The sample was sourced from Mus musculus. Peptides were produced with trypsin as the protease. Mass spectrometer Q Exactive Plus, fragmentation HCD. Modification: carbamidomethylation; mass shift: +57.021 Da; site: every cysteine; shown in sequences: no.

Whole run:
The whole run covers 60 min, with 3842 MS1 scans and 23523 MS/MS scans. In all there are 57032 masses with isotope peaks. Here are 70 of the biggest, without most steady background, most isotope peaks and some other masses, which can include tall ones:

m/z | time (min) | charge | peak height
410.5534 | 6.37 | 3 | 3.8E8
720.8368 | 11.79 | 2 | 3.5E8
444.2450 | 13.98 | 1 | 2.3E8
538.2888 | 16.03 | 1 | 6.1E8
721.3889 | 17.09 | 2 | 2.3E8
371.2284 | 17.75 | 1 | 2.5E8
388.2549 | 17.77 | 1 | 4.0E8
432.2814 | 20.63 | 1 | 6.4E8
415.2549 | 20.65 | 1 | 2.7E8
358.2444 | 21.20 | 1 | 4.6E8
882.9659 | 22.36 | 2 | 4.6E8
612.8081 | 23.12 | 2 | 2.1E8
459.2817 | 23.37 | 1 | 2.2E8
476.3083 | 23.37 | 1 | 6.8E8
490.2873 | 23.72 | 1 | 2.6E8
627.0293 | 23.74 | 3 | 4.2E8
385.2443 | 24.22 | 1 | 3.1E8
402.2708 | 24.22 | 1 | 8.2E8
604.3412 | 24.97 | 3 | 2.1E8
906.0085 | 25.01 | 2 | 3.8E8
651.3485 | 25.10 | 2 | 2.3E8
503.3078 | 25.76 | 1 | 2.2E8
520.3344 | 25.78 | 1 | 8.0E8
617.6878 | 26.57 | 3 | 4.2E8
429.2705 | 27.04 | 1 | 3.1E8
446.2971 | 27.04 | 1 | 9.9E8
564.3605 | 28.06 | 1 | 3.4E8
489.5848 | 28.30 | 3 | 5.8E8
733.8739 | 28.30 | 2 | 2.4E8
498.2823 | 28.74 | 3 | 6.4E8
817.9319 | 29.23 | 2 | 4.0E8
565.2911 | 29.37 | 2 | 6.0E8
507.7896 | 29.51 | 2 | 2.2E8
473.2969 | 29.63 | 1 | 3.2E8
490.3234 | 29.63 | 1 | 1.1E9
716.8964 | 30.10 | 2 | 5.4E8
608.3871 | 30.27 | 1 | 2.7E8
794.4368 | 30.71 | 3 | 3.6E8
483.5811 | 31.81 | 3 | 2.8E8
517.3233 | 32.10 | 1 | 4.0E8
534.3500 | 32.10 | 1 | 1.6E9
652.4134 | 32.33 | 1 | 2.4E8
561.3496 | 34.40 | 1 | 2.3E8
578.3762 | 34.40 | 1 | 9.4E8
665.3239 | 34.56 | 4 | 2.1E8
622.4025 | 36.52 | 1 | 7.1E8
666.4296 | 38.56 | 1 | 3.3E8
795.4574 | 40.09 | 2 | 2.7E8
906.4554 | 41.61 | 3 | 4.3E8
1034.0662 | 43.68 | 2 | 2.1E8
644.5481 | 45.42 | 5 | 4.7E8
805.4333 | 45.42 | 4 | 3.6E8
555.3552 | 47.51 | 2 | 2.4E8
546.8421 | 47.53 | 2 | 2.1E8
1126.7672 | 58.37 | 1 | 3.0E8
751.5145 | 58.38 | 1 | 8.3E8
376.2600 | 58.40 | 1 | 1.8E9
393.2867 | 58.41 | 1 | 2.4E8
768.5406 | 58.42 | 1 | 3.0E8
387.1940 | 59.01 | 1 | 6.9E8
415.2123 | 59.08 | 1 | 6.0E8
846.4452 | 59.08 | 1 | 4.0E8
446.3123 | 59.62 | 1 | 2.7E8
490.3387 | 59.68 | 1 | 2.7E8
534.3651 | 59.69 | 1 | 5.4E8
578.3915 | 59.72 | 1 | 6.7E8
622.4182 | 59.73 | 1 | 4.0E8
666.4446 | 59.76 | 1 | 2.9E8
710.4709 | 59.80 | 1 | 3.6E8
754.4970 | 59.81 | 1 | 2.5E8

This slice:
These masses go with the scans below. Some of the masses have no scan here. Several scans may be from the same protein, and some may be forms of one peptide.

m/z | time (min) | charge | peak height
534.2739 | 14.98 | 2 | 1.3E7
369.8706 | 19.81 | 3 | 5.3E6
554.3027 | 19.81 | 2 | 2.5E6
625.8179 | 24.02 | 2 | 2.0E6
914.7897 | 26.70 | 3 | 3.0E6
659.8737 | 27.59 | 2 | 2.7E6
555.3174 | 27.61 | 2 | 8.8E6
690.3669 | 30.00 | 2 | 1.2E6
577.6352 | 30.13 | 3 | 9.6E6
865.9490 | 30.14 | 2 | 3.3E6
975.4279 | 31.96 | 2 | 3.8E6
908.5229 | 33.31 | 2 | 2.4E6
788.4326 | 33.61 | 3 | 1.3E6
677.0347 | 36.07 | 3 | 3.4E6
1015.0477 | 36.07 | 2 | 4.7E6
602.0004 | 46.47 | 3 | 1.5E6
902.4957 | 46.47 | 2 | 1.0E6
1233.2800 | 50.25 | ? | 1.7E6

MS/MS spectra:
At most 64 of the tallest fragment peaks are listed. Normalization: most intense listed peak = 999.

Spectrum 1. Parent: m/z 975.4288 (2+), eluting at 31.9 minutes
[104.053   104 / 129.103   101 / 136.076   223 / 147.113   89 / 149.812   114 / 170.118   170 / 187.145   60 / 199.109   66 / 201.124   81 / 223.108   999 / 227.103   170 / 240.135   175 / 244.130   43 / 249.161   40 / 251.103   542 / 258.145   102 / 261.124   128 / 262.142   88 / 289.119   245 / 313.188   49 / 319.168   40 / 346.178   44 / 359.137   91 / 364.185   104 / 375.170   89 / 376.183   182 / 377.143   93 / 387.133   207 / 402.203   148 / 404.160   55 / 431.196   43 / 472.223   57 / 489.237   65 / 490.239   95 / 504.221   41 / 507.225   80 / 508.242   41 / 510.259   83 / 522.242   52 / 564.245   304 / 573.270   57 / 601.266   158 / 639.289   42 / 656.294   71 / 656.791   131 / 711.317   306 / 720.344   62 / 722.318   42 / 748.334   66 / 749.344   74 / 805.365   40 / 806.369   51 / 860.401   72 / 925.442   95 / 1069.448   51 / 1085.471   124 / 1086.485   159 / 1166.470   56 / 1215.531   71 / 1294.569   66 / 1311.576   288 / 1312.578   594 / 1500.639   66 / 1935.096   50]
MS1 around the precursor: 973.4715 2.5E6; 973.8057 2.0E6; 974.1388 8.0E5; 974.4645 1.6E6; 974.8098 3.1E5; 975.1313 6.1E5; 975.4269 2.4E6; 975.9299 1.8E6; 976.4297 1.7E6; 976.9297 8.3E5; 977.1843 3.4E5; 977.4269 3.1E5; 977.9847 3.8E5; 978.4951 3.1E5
Candidates:
1) SYLSGMPECK(hib)FGMNDK 90%
Source protein: AP-2 complex subunit mu (Ap2m1, P84091)
Matched peaks:
104.05  imm(M)
129.10  y1-18
136.08  imm(Y)
147.11  y1
199.11  int. PE-28
201.12  int. LS
223.11  a2
227.10  int. PE
240.14  int. LSG-18
244.13  y2-18
251.10  b2
258.15  int. LSG
262.14  y2
346.18  b3-18
364.19  b3
375.17  int. CK(hib)
376.18  y3
387.13  int. PEC
507.23  y4
508.24  b5
522.24  int. CK(hib)F
564.25  y5
601.27  int. PECK(hib)
639.29  b6
656.29  y10^2
711.32  y6
722.32  b12^2
748.33  int. PECK(hib)F
925.44  y7
1085.47  y8
1294.57  y10-17
1311.58  y10

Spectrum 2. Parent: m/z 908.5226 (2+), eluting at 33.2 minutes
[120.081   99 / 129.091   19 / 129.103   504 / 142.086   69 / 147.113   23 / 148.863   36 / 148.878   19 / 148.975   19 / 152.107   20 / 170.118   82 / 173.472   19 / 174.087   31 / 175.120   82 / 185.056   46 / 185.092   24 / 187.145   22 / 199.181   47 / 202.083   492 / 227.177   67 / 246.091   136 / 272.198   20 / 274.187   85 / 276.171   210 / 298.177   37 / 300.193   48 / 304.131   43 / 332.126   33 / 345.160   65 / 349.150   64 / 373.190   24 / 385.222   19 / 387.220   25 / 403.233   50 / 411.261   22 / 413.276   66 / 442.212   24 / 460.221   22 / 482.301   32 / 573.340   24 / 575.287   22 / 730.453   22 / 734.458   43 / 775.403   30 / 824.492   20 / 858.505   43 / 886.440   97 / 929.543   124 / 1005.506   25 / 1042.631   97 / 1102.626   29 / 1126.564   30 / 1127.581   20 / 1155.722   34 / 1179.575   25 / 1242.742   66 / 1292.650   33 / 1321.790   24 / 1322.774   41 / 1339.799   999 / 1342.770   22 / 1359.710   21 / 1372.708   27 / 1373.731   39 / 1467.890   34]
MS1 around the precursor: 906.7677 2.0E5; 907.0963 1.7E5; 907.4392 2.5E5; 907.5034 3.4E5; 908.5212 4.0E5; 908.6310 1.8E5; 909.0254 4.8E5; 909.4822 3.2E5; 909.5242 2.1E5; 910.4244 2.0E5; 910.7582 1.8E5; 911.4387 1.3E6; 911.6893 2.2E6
Candidates:
1) SNFKPSLLAQK(hib)IEVR 90%
Source protein: AP-2 complex subunit mu (Ap2m1, P84091)
Matched peaks:
120.08  imm(F)
174.09  a2
175.12  y1
185.06  b2-17
185.09  int. PS
199.18  int. LL-28
202.08  b2
227.18  int. LL
274.19  y2
276.17  int. FK
298.18  int. PSL
332.13  b3-17
349.15  b3
385.22  y3-18
403.23  y3
411.26  int. PSLL
460.22  b4-17
482.30  int. PSLLA
730.45  y5
734.46  y12^2
858.51  y6
929.54  y7
1042.63  y8
1155.72  y9
1242.74  y10
1321.79  y11-18
1322.77  y11-17
1339.80  y11
1467.89  y12

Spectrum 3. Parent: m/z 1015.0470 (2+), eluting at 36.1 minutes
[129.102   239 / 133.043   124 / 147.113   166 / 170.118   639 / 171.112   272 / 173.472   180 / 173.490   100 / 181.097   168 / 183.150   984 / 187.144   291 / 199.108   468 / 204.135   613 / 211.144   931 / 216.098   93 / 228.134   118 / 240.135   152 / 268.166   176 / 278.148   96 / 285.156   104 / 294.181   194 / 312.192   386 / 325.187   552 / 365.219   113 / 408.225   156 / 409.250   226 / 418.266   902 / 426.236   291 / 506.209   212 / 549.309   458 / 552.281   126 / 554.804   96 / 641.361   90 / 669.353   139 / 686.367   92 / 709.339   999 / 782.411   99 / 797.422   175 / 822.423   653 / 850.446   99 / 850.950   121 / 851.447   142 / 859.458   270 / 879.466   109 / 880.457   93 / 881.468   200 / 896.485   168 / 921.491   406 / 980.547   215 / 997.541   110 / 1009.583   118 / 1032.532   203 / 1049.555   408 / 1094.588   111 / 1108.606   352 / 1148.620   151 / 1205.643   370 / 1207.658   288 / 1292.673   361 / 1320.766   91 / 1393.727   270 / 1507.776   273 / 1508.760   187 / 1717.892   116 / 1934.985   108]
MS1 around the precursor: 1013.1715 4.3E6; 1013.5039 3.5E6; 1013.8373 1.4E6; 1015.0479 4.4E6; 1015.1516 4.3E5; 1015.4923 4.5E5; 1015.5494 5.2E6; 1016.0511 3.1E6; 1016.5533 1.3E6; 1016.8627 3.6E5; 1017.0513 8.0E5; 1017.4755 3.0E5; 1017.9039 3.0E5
Candidates:
1) IPTPLNTSGVQVICMK(hib)GK 90%
Source protein: AP-2 complex subunit mu (Ap2m1, P84091)
Matched peaks:
129.10  y1-18
133.04  imm(C(cam))
147.11  y1
171.11  int. PT-28
181.10  int. PT-18
183.15  a2
199.11  int. PT
204.14  y2
211.14  b2
216.10  int. NT
228.13  int. LN
285.16  int. GVQ
294.18  b3-18
312.19  b3
325.19  int. PLN
409.25  b4
418.27  y3
426.24  int. TPLN
506.21  int. CMK(hib)
549.31  y4
709.34  y5
822.42  y6
850.45  y15-18^2
850.95  y15-17^2
851.45  y15-17^2 iso1
859.46  y15^2
881.47  b9
921.49  y7
980.55  b10
1032.53  y8-17
1049.56  y8
1108.61  b11
1148.62  y9
1205.64  y10
1207.66  b12
1292.67  y11
1320.77  b13
1393.73  y12
1507.78  y13
1717.89  y15

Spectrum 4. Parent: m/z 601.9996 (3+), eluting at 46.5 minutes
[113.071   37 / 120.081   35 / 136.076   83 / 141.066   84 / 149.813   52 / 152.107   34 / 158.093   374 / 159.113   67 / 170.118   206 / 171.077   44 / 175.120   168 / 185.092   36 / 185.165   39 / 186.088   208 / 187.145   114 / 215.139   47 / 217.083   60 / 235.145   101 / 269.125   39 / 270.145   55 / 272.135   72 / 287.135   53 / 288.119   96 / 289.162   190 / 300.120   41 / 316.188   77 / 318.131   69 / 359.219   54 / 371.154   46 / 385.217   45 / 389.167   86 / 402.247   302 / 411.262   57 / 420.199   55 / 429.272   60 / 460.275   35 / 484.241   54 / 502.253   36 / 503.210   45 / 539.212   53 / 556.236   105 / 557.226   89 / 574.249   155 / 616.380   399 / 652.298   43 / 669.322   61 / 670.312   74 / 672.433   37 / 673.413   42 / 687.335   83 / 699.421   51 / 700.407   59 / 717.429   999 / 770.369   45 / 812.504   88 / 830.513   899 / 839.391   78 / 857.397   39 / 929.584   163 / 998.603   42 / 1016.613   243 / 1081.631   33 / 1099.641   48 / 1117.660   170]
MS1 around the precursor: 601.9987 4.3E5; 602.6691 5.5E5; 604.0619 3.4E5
Candidates:
1) NATTDALTSVLTK(hib)INR 90%
Source protein: Ankyrin-3 (Ank3, G5E8K5)
Matched peaks:
158.09  a2
175.12  y1
186.09  b2
187.15  int. LT-28
215.14  int. LT
217.08  int. TD
269.13  b3-18
272.14  y2-17
287.14  b3
288.12  int. TDA
289.16  y2
300.12  int. TTD-18
316.19  int. TK(hib)
318.13  int. TTD
359.22  y5^2
371.15  b4-17
385.22  y3-17
389.17  int. ATTD
402.25  y3
411.26  int. LTK(hib)-18
429.27  int. LTK(hib)
503.21  b5
556.24  b6-18
557.23  b6-17
574.25  b6
616.38  y4
669.32  b7-18
670.31  b7-17
687.34  b7
699.42  y5-18
700.41  y5-17
717.43  y5
770.37  b8-18
812.50  y6-18
830.51  y6
857.40  b9-18
929.58  y7
998.60  y8-18
1016.61  y8
1099.64  y9-18
1117.66  y9

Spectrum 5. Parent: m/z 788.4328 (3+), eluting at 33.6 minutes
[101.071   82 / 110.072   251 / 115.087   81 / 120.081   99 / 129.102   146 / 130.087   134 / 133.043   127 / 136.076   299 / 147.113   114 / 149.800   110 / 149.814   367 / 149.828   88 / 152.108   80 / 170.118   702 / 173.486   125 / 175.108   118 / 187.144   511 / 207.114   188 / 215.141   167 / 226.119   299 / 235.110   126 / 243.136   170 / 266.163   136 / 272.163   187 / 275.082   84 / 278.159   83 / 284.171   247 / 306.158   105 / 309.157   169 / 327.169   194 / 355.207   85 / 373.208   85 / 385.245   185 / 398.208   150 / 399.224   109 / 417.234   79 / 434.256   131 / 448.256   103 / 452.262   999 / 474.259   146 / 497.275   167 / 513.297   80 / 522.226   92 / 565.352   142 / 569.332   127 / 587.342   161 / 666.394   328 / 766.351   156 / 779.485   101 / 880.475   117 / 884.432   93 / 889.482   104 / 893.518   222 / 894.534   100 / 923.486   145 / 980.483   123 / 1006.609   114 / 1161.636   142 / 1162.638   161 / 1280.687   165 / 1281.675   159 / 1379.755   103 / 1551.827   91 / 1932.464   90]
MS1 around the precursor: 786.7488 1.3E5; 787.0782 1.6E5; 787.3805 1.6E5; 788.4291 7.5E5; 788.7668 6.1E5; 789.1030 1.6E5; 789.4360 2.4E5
Candidates:
1) TTK(hib)GLPQTAVCNLNITLPAHK 90%
Source protein: Ankyrin-3 (Ank3, G5E8K5)
Matched peaks:
101.07  imm(Q)
110.07  imm(H)
129.10  y1-18
130.09  y1-17
133.04  imm(C(cam))
147.11  y1
175.11  a2
266.16  y2-18
272.16  int. TAV
284.17  y2
306.16  int. PAH
309.16  int. PQT-18
327.17  int. PQT
355.21  y3
373.21  int. TK(hib)G
385.25  int. K(hib)GL
398.21  b7-17^2
399.22  b3-18
417.23  b3
448.26  b8-18^2
452.26  y4
474.26  b4
497.28  int. PQTAV
565.35  y5
569.33  b5-18
587.34  b5
666.39  y6
779.49  y7
880.48  y16-17^2
893.52  y8
1006.61  y9
1280.69  y11
1379.76  y12
1551.83  y14

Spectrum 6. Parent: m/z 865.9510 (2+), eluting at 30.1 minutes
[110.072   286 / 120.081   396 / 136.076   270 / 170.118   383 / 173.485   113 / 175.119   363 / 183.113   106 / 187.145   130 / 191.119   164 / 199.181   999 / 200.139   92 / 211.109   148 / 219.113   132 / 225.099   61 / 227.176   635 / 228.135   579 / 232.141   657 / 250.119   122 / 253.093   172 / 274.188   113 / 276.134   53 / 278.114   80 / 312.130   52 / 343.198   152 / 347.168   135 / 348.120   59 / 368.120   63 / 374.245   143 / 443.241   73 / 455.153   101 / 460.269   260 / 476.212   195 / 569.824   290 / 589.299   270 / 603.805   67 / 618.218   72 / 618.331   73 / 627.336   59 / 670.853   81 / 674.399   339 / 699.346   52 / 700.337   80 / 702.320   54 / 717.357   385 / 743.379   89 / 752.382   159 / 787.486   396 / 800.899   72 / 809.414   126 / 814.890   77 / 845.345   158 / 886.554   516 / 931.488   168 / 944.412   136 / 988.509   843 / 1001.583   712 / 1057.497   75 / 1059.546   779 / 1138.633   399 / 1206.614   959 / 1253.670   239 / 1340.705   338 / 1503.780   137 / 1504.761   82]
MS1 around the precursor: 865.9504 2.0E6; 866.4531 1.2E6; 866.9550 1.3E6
Candidates:
1) LNYSDHDVIK(hib)WVR 90%
Source protein: AP-2 complex subunit mu (Ap2m1, P84091)
Matched peaks:
110.07  imm(H)
136.08  imm(Y)
175.12  y1
200.14  a2
211.11  b2-17
225.10  int. DH-28
228.14  b2
250.12  int. NY-28
253.09  int. DH
274.19  y2
278.11  int. NY
368.12  int. DHD
443.24  y3-17
455.15  int. SDHD
460.27  y3
569.82  y8^2
618.33  y9-18^2
627.34  y9^2
670.85  y10^2
674.40  y4
743.38  y11-18^2
752.38  y11^2
787.49  y5
800.90  y12-17^2
809.41  y12^2
845.35  b7
886.55  y6
944.41  b8
1001.58  y7
1057.50  b9
1138.63  y8
1253.67  y9
1340.71  y10
1503.78  y11

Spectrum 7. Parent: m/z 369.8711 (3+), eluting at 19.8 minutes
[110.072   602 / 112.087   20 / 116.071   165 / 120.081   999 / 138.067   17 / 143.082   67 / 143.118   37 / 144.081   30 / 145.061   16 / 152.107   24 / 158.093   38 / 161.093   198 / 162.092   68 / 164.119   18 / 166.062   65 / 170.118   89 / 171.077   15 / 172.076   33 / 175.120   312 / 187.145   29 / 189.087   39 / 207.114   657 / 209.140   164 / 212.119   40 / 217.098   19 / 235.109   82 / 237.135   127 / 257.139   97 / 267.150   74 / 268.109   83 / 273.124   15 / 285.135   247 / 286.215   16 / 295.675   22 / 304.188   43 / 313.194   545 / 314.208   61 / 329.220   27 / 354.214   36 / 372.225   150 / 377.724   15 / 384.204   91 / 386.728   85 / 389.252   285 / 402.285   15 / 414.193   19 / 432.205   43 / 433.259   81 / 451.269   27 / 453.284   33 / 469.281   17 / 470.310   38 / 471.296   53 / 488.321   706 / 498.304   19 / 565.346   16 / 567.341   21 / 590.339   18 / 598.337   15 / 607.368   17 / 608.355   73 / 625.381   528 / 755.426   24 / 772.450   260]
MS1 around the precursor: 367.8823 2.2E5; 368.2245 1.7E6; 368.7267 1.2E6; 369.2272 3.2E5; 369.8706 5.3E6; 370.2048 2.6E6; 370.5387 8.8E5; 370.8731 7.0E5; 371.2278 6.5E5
Candidates:
1) TSFFHVK(hib)R 90%
Source protein: AP-2 complex subunit mu (Ap2m1, P84091)
Matched peaks:
110.07  imm(H)
112.09  imm(R-17)
120.08  imm(F)
158.09  y1-17
161.09  a2
171.08  b2-18
175.12  y1
189.09  b2
207.11  int. SF-28
209.14  int. HV-28
217.10  int. SF-18
235.11  int. SF
237.14  int. HV
257.14  int. FH-28
285.14  int. FH
286.22  int. VK(hib)-28
313.19  y4^2
314.21  int. VK(hib)
372.23  y2-17
384.20  int. FHV
386.73  y5^2
389.25  y2
432.21  int. FFH
451.27  int. HVK(hib)
470.31  y3-18
471.30  y3-17
488.32  y3
598.34  int. FHVK(hib)
607.37  y4-18
608.36  y4-17
625.38  y4
755.43  y5-17
772.45  y5

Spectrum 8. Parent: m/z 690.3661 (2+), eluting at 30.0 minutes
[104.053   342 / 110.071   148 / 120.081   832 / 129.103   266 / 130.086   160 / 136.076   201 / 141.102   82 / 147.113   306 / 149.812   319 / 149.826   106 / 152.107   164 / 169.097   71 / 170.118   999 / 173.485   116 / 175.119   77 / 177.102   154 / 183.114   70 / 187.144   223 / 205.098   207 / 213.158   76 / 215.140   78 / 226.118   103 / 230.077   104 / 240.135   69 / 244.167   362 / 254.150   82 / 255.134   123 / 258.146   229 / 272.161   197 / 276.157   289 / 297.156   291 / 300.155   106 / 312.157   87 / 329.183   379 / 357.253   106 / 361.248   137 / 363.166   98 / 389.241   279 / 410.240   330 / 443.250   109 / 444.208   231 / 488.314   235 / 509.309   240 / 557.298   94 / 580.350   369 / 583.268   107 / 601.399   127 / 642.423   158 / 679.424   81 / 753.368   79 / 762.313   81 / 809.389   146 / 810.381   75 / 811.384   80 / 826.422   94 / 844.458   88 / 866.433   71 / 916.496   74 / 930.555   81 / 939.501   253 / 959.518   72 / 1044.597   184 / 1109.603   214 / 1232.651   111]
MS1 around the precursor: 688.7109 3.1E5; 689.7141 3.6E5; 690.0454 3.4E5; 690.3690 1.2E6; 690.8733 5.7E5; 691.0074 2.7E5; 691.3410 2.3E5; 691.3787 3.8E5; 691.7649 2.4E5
Candidates:
1) FGMNDK(hib)IVIEK 90%
Source protein: AP-2 complex subunit mu (Ap2m1, P84091)
Matched peaks:
104.05  imm(M)
120.08  imm(F)
129.10  y1-18
130.09  y1-17
147.11  y1
177.10  a2
205.10  b2
258.15  y2-18
276.16  y2
389.24  y3
443.25  int. DK(hib)I
444.21  int. NDK(hib)
488.31  y4
557.30  int. NDK(hib)I
601.40  y5
762.31  b6-17
930.56  y7
1044.60  y8
1232.65  y10

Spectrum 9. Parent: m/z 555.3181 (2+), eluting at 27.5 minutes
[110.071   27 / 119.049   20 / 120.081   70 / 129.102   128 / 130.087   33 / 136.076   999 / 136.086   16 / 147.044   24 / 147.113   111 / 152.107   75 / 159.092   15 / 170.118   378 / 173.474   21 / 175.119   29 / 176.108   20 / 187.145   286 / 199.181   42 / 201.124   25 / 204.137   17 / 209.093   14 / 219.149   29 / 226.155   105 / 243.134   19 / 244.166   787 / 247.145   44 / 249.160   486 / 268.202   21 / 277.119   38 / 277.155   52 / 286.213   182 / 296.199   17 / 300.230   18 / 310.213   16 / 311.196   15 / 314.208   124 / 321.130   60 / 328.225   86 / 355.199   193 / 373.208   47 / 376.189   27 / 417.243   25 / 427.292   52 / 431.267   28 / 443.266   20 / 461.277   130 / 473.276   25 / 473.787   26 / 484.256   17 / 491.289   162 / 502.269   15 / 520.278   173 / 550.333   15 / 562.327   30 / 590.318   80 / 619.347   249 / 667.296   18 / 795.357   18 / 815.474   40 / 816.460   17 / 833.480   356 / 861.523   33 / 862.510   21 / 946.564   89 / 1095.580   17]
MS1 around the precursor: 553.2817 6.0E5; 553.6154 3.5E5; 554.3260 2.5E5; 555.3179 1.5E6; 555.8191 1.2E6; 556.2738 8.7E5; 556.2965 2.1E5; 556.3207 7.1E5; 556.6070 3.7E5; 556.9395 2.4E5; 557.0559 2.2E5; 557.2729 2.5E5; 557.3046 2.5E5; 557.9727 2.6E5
Candidates:
1) YLK(hib)VFEPK 90%
Source protein: AP-2 complex subunit mu (Ap2m1, P84091)
Matched peaks:
120.08  imm(F)
129.10  y1-18
130.09  y1-17
136.08  imm(Y)
147.11  y1
219.15  int. VF-28
226.16  y2-18
244.17  y2
247.15  int. VF
249.16  a2
277.12  int. FE
277.16  b2
286.21  int. K(hib)V-28
300.23  int. LK(hib)-28
314.21  int. K(hib)V
328.23  int. LK(hib)
355.20  y3-18
373.21  y3
376.19  int. VFE
417.24  y6^2
427.29  int. LK(hib)V
461.28  int. K(hib)VF
473.28  b3-18
473.79  y7^2
491.29  b3
502.27  y4-18
520.28  y4
590.32  int. K(hib)VFE
619.35  y5
815.47  y6-18
816.46  y6-17
833.48  y6
946.56  y7

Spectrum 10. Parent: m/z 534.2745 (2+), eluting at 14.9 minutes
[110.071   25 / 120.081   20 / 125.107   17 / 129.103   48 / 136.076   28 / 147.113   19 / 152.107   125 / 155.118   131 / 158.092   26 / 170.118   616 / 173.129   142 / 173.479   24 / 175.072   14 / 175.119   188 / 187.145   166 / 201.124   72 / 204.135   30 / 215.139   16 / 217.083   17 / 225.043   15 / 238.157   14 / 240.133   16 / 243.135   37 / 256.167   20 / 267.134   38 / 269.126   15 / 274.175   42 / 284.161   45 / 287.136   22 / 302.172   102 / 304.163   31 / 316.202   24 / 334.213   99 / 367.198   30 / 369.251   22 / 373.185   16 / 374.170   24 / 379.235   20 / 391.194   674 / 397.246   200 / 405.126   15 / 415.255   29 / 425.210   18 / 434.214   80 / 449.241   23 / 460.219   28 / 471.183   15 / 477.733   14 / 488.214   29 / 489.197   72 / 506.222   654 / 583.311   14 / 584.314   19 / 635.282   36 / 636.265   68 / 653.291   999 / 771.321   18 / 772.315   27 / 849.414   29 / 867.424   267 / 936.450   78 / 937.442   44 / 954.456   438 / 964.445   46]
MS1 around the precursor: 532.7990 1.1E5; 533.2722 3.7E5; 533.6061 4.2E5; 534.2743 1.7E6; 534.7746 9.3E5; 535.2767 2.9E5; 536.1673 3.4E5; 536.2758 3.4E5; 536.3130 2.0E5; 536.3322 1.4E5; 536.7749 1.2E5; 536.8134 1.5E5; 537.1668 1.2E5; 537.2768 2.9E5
Candidates:
1) LSK(hib)FDSER 90%
Source protein: AP-2 complex subunit mu (Ap2m1, P84091)
Matched peaks:
120.08  imm(F)
158.09  y1-17
173.13  a2
175.12  y1
201.12  b2
217.08  int. SE
274.18  int. SK(hib)-28
284.16  int. SK(hib)-18
287.14  y2-17
302.17  int. SK(hib)
304.16  y2
373.19  y3-18
374.17  y3-17
391.19  y3
397.25  b3-18
415.26  b3
425.21  y6-18^2
434.21  y6^2
449.24  int. SK(hib)F
477.73  y7^2
488.21  y4-18
489.20  y4-17
506.22  y4
635.28  y5-18
636.27  y5-17
653.29  y5
849.41  y6-18
867.42  y6
936.45  y7-18
954.46  y7

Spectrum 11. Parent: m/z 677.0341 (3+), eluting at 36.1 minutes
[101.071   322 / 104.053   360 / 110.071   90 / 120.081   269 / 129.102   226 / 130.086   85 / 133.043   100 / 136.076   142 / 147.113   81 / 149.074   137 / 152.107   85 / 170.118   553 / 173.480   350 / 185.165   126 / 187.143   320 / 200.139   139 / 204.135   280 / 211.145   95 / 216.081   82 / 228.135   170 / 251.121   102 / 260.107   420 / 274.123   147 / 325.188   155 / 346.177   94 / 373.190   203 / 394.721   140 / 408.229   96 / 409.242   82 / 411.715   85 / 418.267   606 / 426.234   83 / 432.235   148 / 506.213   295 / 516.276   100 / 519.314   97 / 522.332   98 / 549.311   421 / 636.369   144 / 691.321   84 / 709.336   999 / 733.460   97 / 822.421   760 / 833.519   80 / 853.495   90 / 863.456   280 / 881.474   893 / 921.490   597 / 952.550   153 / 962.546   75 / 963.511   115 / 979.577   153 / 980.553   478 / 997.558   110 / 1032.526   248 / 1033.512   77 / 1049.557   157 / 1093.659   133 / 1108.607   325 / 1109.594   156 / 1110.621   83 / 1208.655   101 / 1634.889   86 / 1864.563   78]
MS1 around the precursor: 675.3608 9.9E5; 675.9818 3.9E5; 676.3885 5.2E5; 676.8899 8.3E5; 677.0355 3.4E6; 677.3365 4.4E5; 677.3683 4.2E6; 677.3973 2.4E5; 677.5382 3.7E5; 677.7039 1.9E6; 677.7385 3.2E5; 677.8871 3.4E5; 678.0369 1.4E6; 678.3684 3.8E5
Same neutral mass as scan 3, in a different charge state and at about the same time. Shared peaks include scan 3's y1, y2, y3, y4, y5, y6, y7 and y8.
Candidates:
1) IPTPLNTSGVQVICMK(hib)GK 90%
Source protein: AP-2 complex subunit mu (Ap2m1, P84091)
Matched peaks:
101.07  imm(Q)
104.05  imm(M)
129.10  y1-18
130.09  y1-17
133.04  imm(C(cam))
147.11  y1
200.14  int. LN-28
204.14  y2
211.15  b2
228.14  int. LN
274.12  int. IC
325.19  int. PLN
373.19  int. VIC
409.24  b4
411.72  y6^2
418.27  y3
426.23  int. TPLN
506.21  int. CMK(hib)
522.33  b5
549.31  y4
636.37  b6
709.34  y5
822.42  y6
863.46  b9-18
881.47  b9
921.49  y7
952.55  a10
962.55  b10-18
963.51  b10-17
980.55  b10
1032.53  y8-17
1049.56  y8
1108.61  b11

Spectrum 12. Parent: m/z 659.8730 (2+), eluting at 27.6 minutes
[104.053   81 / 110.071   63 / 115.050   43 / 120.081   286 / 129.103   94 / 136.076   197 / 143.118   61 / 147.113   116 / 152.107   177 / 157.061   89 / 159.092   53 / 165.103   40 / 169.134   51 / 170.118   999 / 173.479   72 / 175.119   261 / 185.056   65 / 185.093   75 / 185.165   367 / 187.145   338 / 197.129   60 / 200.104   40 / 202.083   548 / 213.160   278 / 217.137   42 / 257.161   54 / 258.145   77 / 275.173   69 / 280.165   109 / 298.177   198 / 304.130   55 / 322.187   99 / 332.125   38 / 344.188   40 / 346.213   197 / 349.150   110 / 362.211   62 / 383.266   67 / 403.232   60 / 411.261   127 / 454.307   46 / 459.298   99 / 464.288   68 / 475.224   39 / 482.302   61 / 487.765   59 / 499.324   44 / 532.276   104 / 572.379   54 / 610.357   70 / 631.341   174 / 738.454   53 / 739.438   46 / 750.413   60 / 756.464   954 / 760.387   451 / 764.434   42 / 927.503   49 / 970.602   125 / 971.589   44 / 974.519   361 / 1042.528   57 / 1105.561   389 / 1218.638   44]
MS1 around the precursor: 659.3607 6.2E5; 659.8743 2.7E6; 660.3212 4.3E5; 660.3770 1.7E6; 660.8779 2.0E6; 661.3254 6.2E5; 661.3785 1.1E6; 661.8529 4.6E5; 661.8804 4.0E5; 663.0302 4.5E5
Compared with scan 2, the neutral mass is about 497.30 Da lighter. The peaks in common include scan 2's b2 and b3. Moved by the same mass: that scan's y12 to 970.60 (y8 here).
Candidates:
1) SNFK(hib)PSLLAQK 90%
Source protein: AP-2 complex subunit mu (Ap2m1, P84091)
Matched peaks:
120.08  imm(F)
129.10  y1-18
147.11  y1
185.06  b2-17
202.08  b2
257.16  y2-18
258.15  y2-17
275.17  y2
280.17  int. PSL-18
298.18  int. PSL
332.13  b3-17
346.21  y3
349.15  b3
411.26  int. PSLL
459.30  y4
482.30  int. PSLLA
572.38  y5
610.36  int. PSLLAQ
738.45  y7-18
739.44  y7-17
756.46  y7
970.60  y8

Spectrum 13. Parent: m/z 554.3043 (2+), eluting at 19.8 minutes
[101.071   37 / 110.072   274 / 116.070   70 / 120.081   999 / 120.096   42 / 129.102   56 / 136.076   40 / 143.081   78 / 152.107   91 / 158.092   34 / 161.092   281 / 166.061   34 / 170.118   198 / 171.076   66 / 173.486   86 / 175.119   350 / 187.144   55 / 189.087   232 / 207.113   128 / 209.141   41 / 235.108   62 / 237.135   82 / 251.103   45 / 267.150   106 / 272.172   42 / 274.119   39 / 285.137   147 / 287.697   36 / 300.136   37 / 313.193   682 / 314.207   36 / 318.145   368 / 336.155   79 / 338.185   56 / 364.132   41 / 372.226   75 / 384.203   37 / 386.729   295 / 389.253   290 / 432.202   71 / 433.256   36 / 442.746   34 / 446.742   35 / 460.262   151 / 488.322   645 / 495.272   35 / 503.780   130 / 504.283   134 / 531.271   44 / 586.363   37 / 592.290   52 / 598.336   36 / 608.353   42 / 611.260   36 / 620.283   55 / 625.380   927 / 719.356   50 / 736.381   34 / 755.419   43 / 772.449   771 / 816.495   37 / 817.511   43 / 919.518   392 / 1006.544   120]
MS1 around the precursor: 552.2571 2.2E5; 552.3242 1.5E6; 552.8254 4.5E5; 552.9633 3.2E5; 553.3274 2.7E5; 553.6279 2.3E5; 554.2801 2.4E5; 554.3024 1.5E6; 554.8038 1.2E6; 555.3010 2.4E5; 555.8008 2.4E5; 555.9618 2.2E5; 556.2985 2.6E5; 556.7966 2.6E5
Same neutral mass as scan 7, at another charge and at about the same time. Shared peaks include scan 7's b2, y1, y2, y3, y4, y4^2, y5 and y5^2.
Candidates:
1) TSFFHVK(hib)R 90%
Source protein: AP-2 complex subunit mu (Ap2m1, P84091)
Matched peaks:
110.07  imm(H)
120.08  imm(F)
158.09  y1-17
161.09  a2
171.08  b2-18
175.12  y1
189.09  b2
207.11  int. SF-28
209.14  int. HV-28
235.11  int. SF
237.14  int. HV
285.14  int. FH
313.19  y4^2
314.21  int. VK(hib)
318.15  b3-18
336.16  b3
372.23  y2-17
384.20  int. FHV
386.73  y5^2
389.25  y2
432.20  int. FFH
460.26  y6^2
488.32  y3
495.27  y7-17^2
503.78  y7^2
504.28  y7^2 iso1
531.27  int. FFHV
592.29  a5
598.34  int. FHVK(hib)
608.35  y4-17
620.28  b5
625.38  y4
719.36  b6
755.42  y5-17
772.45  y5
919.52  y6
1006.54  y7

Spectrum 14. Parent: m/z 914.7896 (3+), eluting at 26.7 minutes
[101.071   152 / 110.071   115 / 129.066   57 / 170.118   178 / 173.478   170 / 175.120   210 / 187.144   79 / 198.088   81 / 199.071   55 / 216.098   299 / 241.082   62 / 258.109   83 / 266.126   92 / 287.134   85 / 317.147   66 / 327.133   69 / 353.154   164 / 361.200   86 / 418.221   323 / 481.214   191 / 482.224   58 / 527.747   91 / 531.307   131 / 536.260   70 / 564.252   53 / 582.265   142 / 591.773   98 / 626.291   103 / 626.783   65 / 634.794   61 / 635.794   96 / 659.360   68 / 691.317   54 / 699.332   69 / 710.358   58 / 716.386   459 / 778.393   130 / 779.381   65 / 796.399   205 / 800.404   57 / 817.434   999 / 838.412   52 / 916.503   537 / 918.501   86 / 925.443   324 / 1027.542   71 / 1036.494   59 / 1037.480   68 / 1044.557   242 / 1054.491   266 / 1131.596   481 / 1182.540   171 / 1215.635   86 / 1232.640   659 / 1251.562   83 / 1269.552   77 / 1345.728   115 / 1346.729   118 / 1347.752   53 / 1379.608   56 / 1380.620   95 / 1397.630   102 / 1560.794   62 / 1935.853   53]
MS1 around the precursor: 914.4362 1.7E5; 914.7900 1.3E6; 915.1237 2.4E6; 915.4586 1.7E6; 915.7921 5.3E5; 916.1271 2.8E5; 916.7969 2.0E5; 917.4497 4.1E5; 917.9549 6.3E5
Candidates:
1) SQHQTK(hib)EEQSQITSQVTGQIGWR 90%
Source protein: AP-2 complex subunit mu (Ap2m1, P84091)
Matched peaks:
101.07  imm(Q)
110.07  imm(H)
175.12  y1
198.09  b2-18
199.07  b2-17
216.10  b2
258.11  int. EQ
266.13  int. QH
287.13  int. TGQ
317.15  int. TSQ
353.15  b3
361.20  y2
418.22  y3
481.21  b4
527.75  b8^2
531.31  y4
564.25  b5-18
582.27  b5
591.77  b9^2
626.29  b10-18^2
626.78  b10-17^2
659.36  y5
699.33  b11^2
716.39  y6
778.39  b6-18
779.38  b6-17
796.40  b6
800.40  y7-17
817.43  y7
916.50  y8
925.44  b7
1027.54  y9-17
1044.56  y9
1054.49  b8
1131.60  y10
1182.54  b9
1215.64  y11-17
1232.64  y11
1251.56  b10-18
1345.73  y12
1346.73  y12 iso1
1379.61  b11-18
1380.62  b11-17
1397.63  b11
1560.79  y14

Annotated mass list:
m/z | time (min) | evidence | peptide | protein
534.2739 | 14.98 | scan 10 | LSK(hib)FDSER | Ap2m1
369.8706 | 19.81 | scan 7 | TSFFHVK(hib)R | Ap2m1
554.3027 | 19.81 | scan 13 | TSFFHVK(hib)R | Ap2m1
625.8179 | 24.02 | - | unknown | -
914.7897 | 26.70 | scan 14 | SQHQTK(hib)EEQSQITSQVTGQIGWR | Ap2m1
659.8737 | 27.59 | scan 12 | SNFK(hib)PSLLAQK | Ap2m1
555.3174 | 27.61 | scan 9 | YLK(hib)VFEPK | Ap2m1
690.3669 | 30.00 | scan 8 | FGMNDK(hib)IVIEK | Ap2m1
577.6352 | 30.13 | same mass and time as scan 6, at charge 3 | LNYSDHDVIK(hib)WVR | Ap2m1
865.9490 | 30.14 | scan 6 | LNYSDHDVIK(hib)WVR | Ap2m1
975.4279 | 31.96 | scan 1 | SYLSGMPECK(hib)FGMNDK | Ap2m1
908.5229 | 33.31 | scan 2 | SNFKPSLLAQK(hib)IEVR | Ap2m1
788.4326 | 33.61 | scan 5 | TTK(hib)GLPQTAVCNLNITLPAHK | Ank3
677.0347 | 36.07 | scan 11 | IPTPLNTSGVQVICMK(hib)GK | Ap2m1
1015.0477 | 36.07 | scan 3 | IPTPLNTSGVQVICMK(hib)GK | Ap2m1
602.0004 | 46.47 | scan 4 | NATTDALTSVLTK(hib)INR | Ank3
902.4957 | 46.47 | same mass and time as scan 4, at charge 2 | NATTDALTSVLTK(hib)INR | Ank3
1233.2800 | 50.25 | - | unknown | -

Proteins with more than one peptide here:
- Scans 1, 2, 3, 6, 7, 8, 9, 10, 11, 12, 13 and 14: 10 peptides of AP-2 complex subunit mu (Ap2m1, P84091). These scans cover residues 53-60, 140-162, 204-224, 254-261, 309-341 and 403-423 of its 435 residues.
- Scans 4 and 5: 2 peptides of Ankyrin-3 (Ank3, G5E8K5). These scans cover residues 1421-1441 and 1536-1551 of its 1961 residues.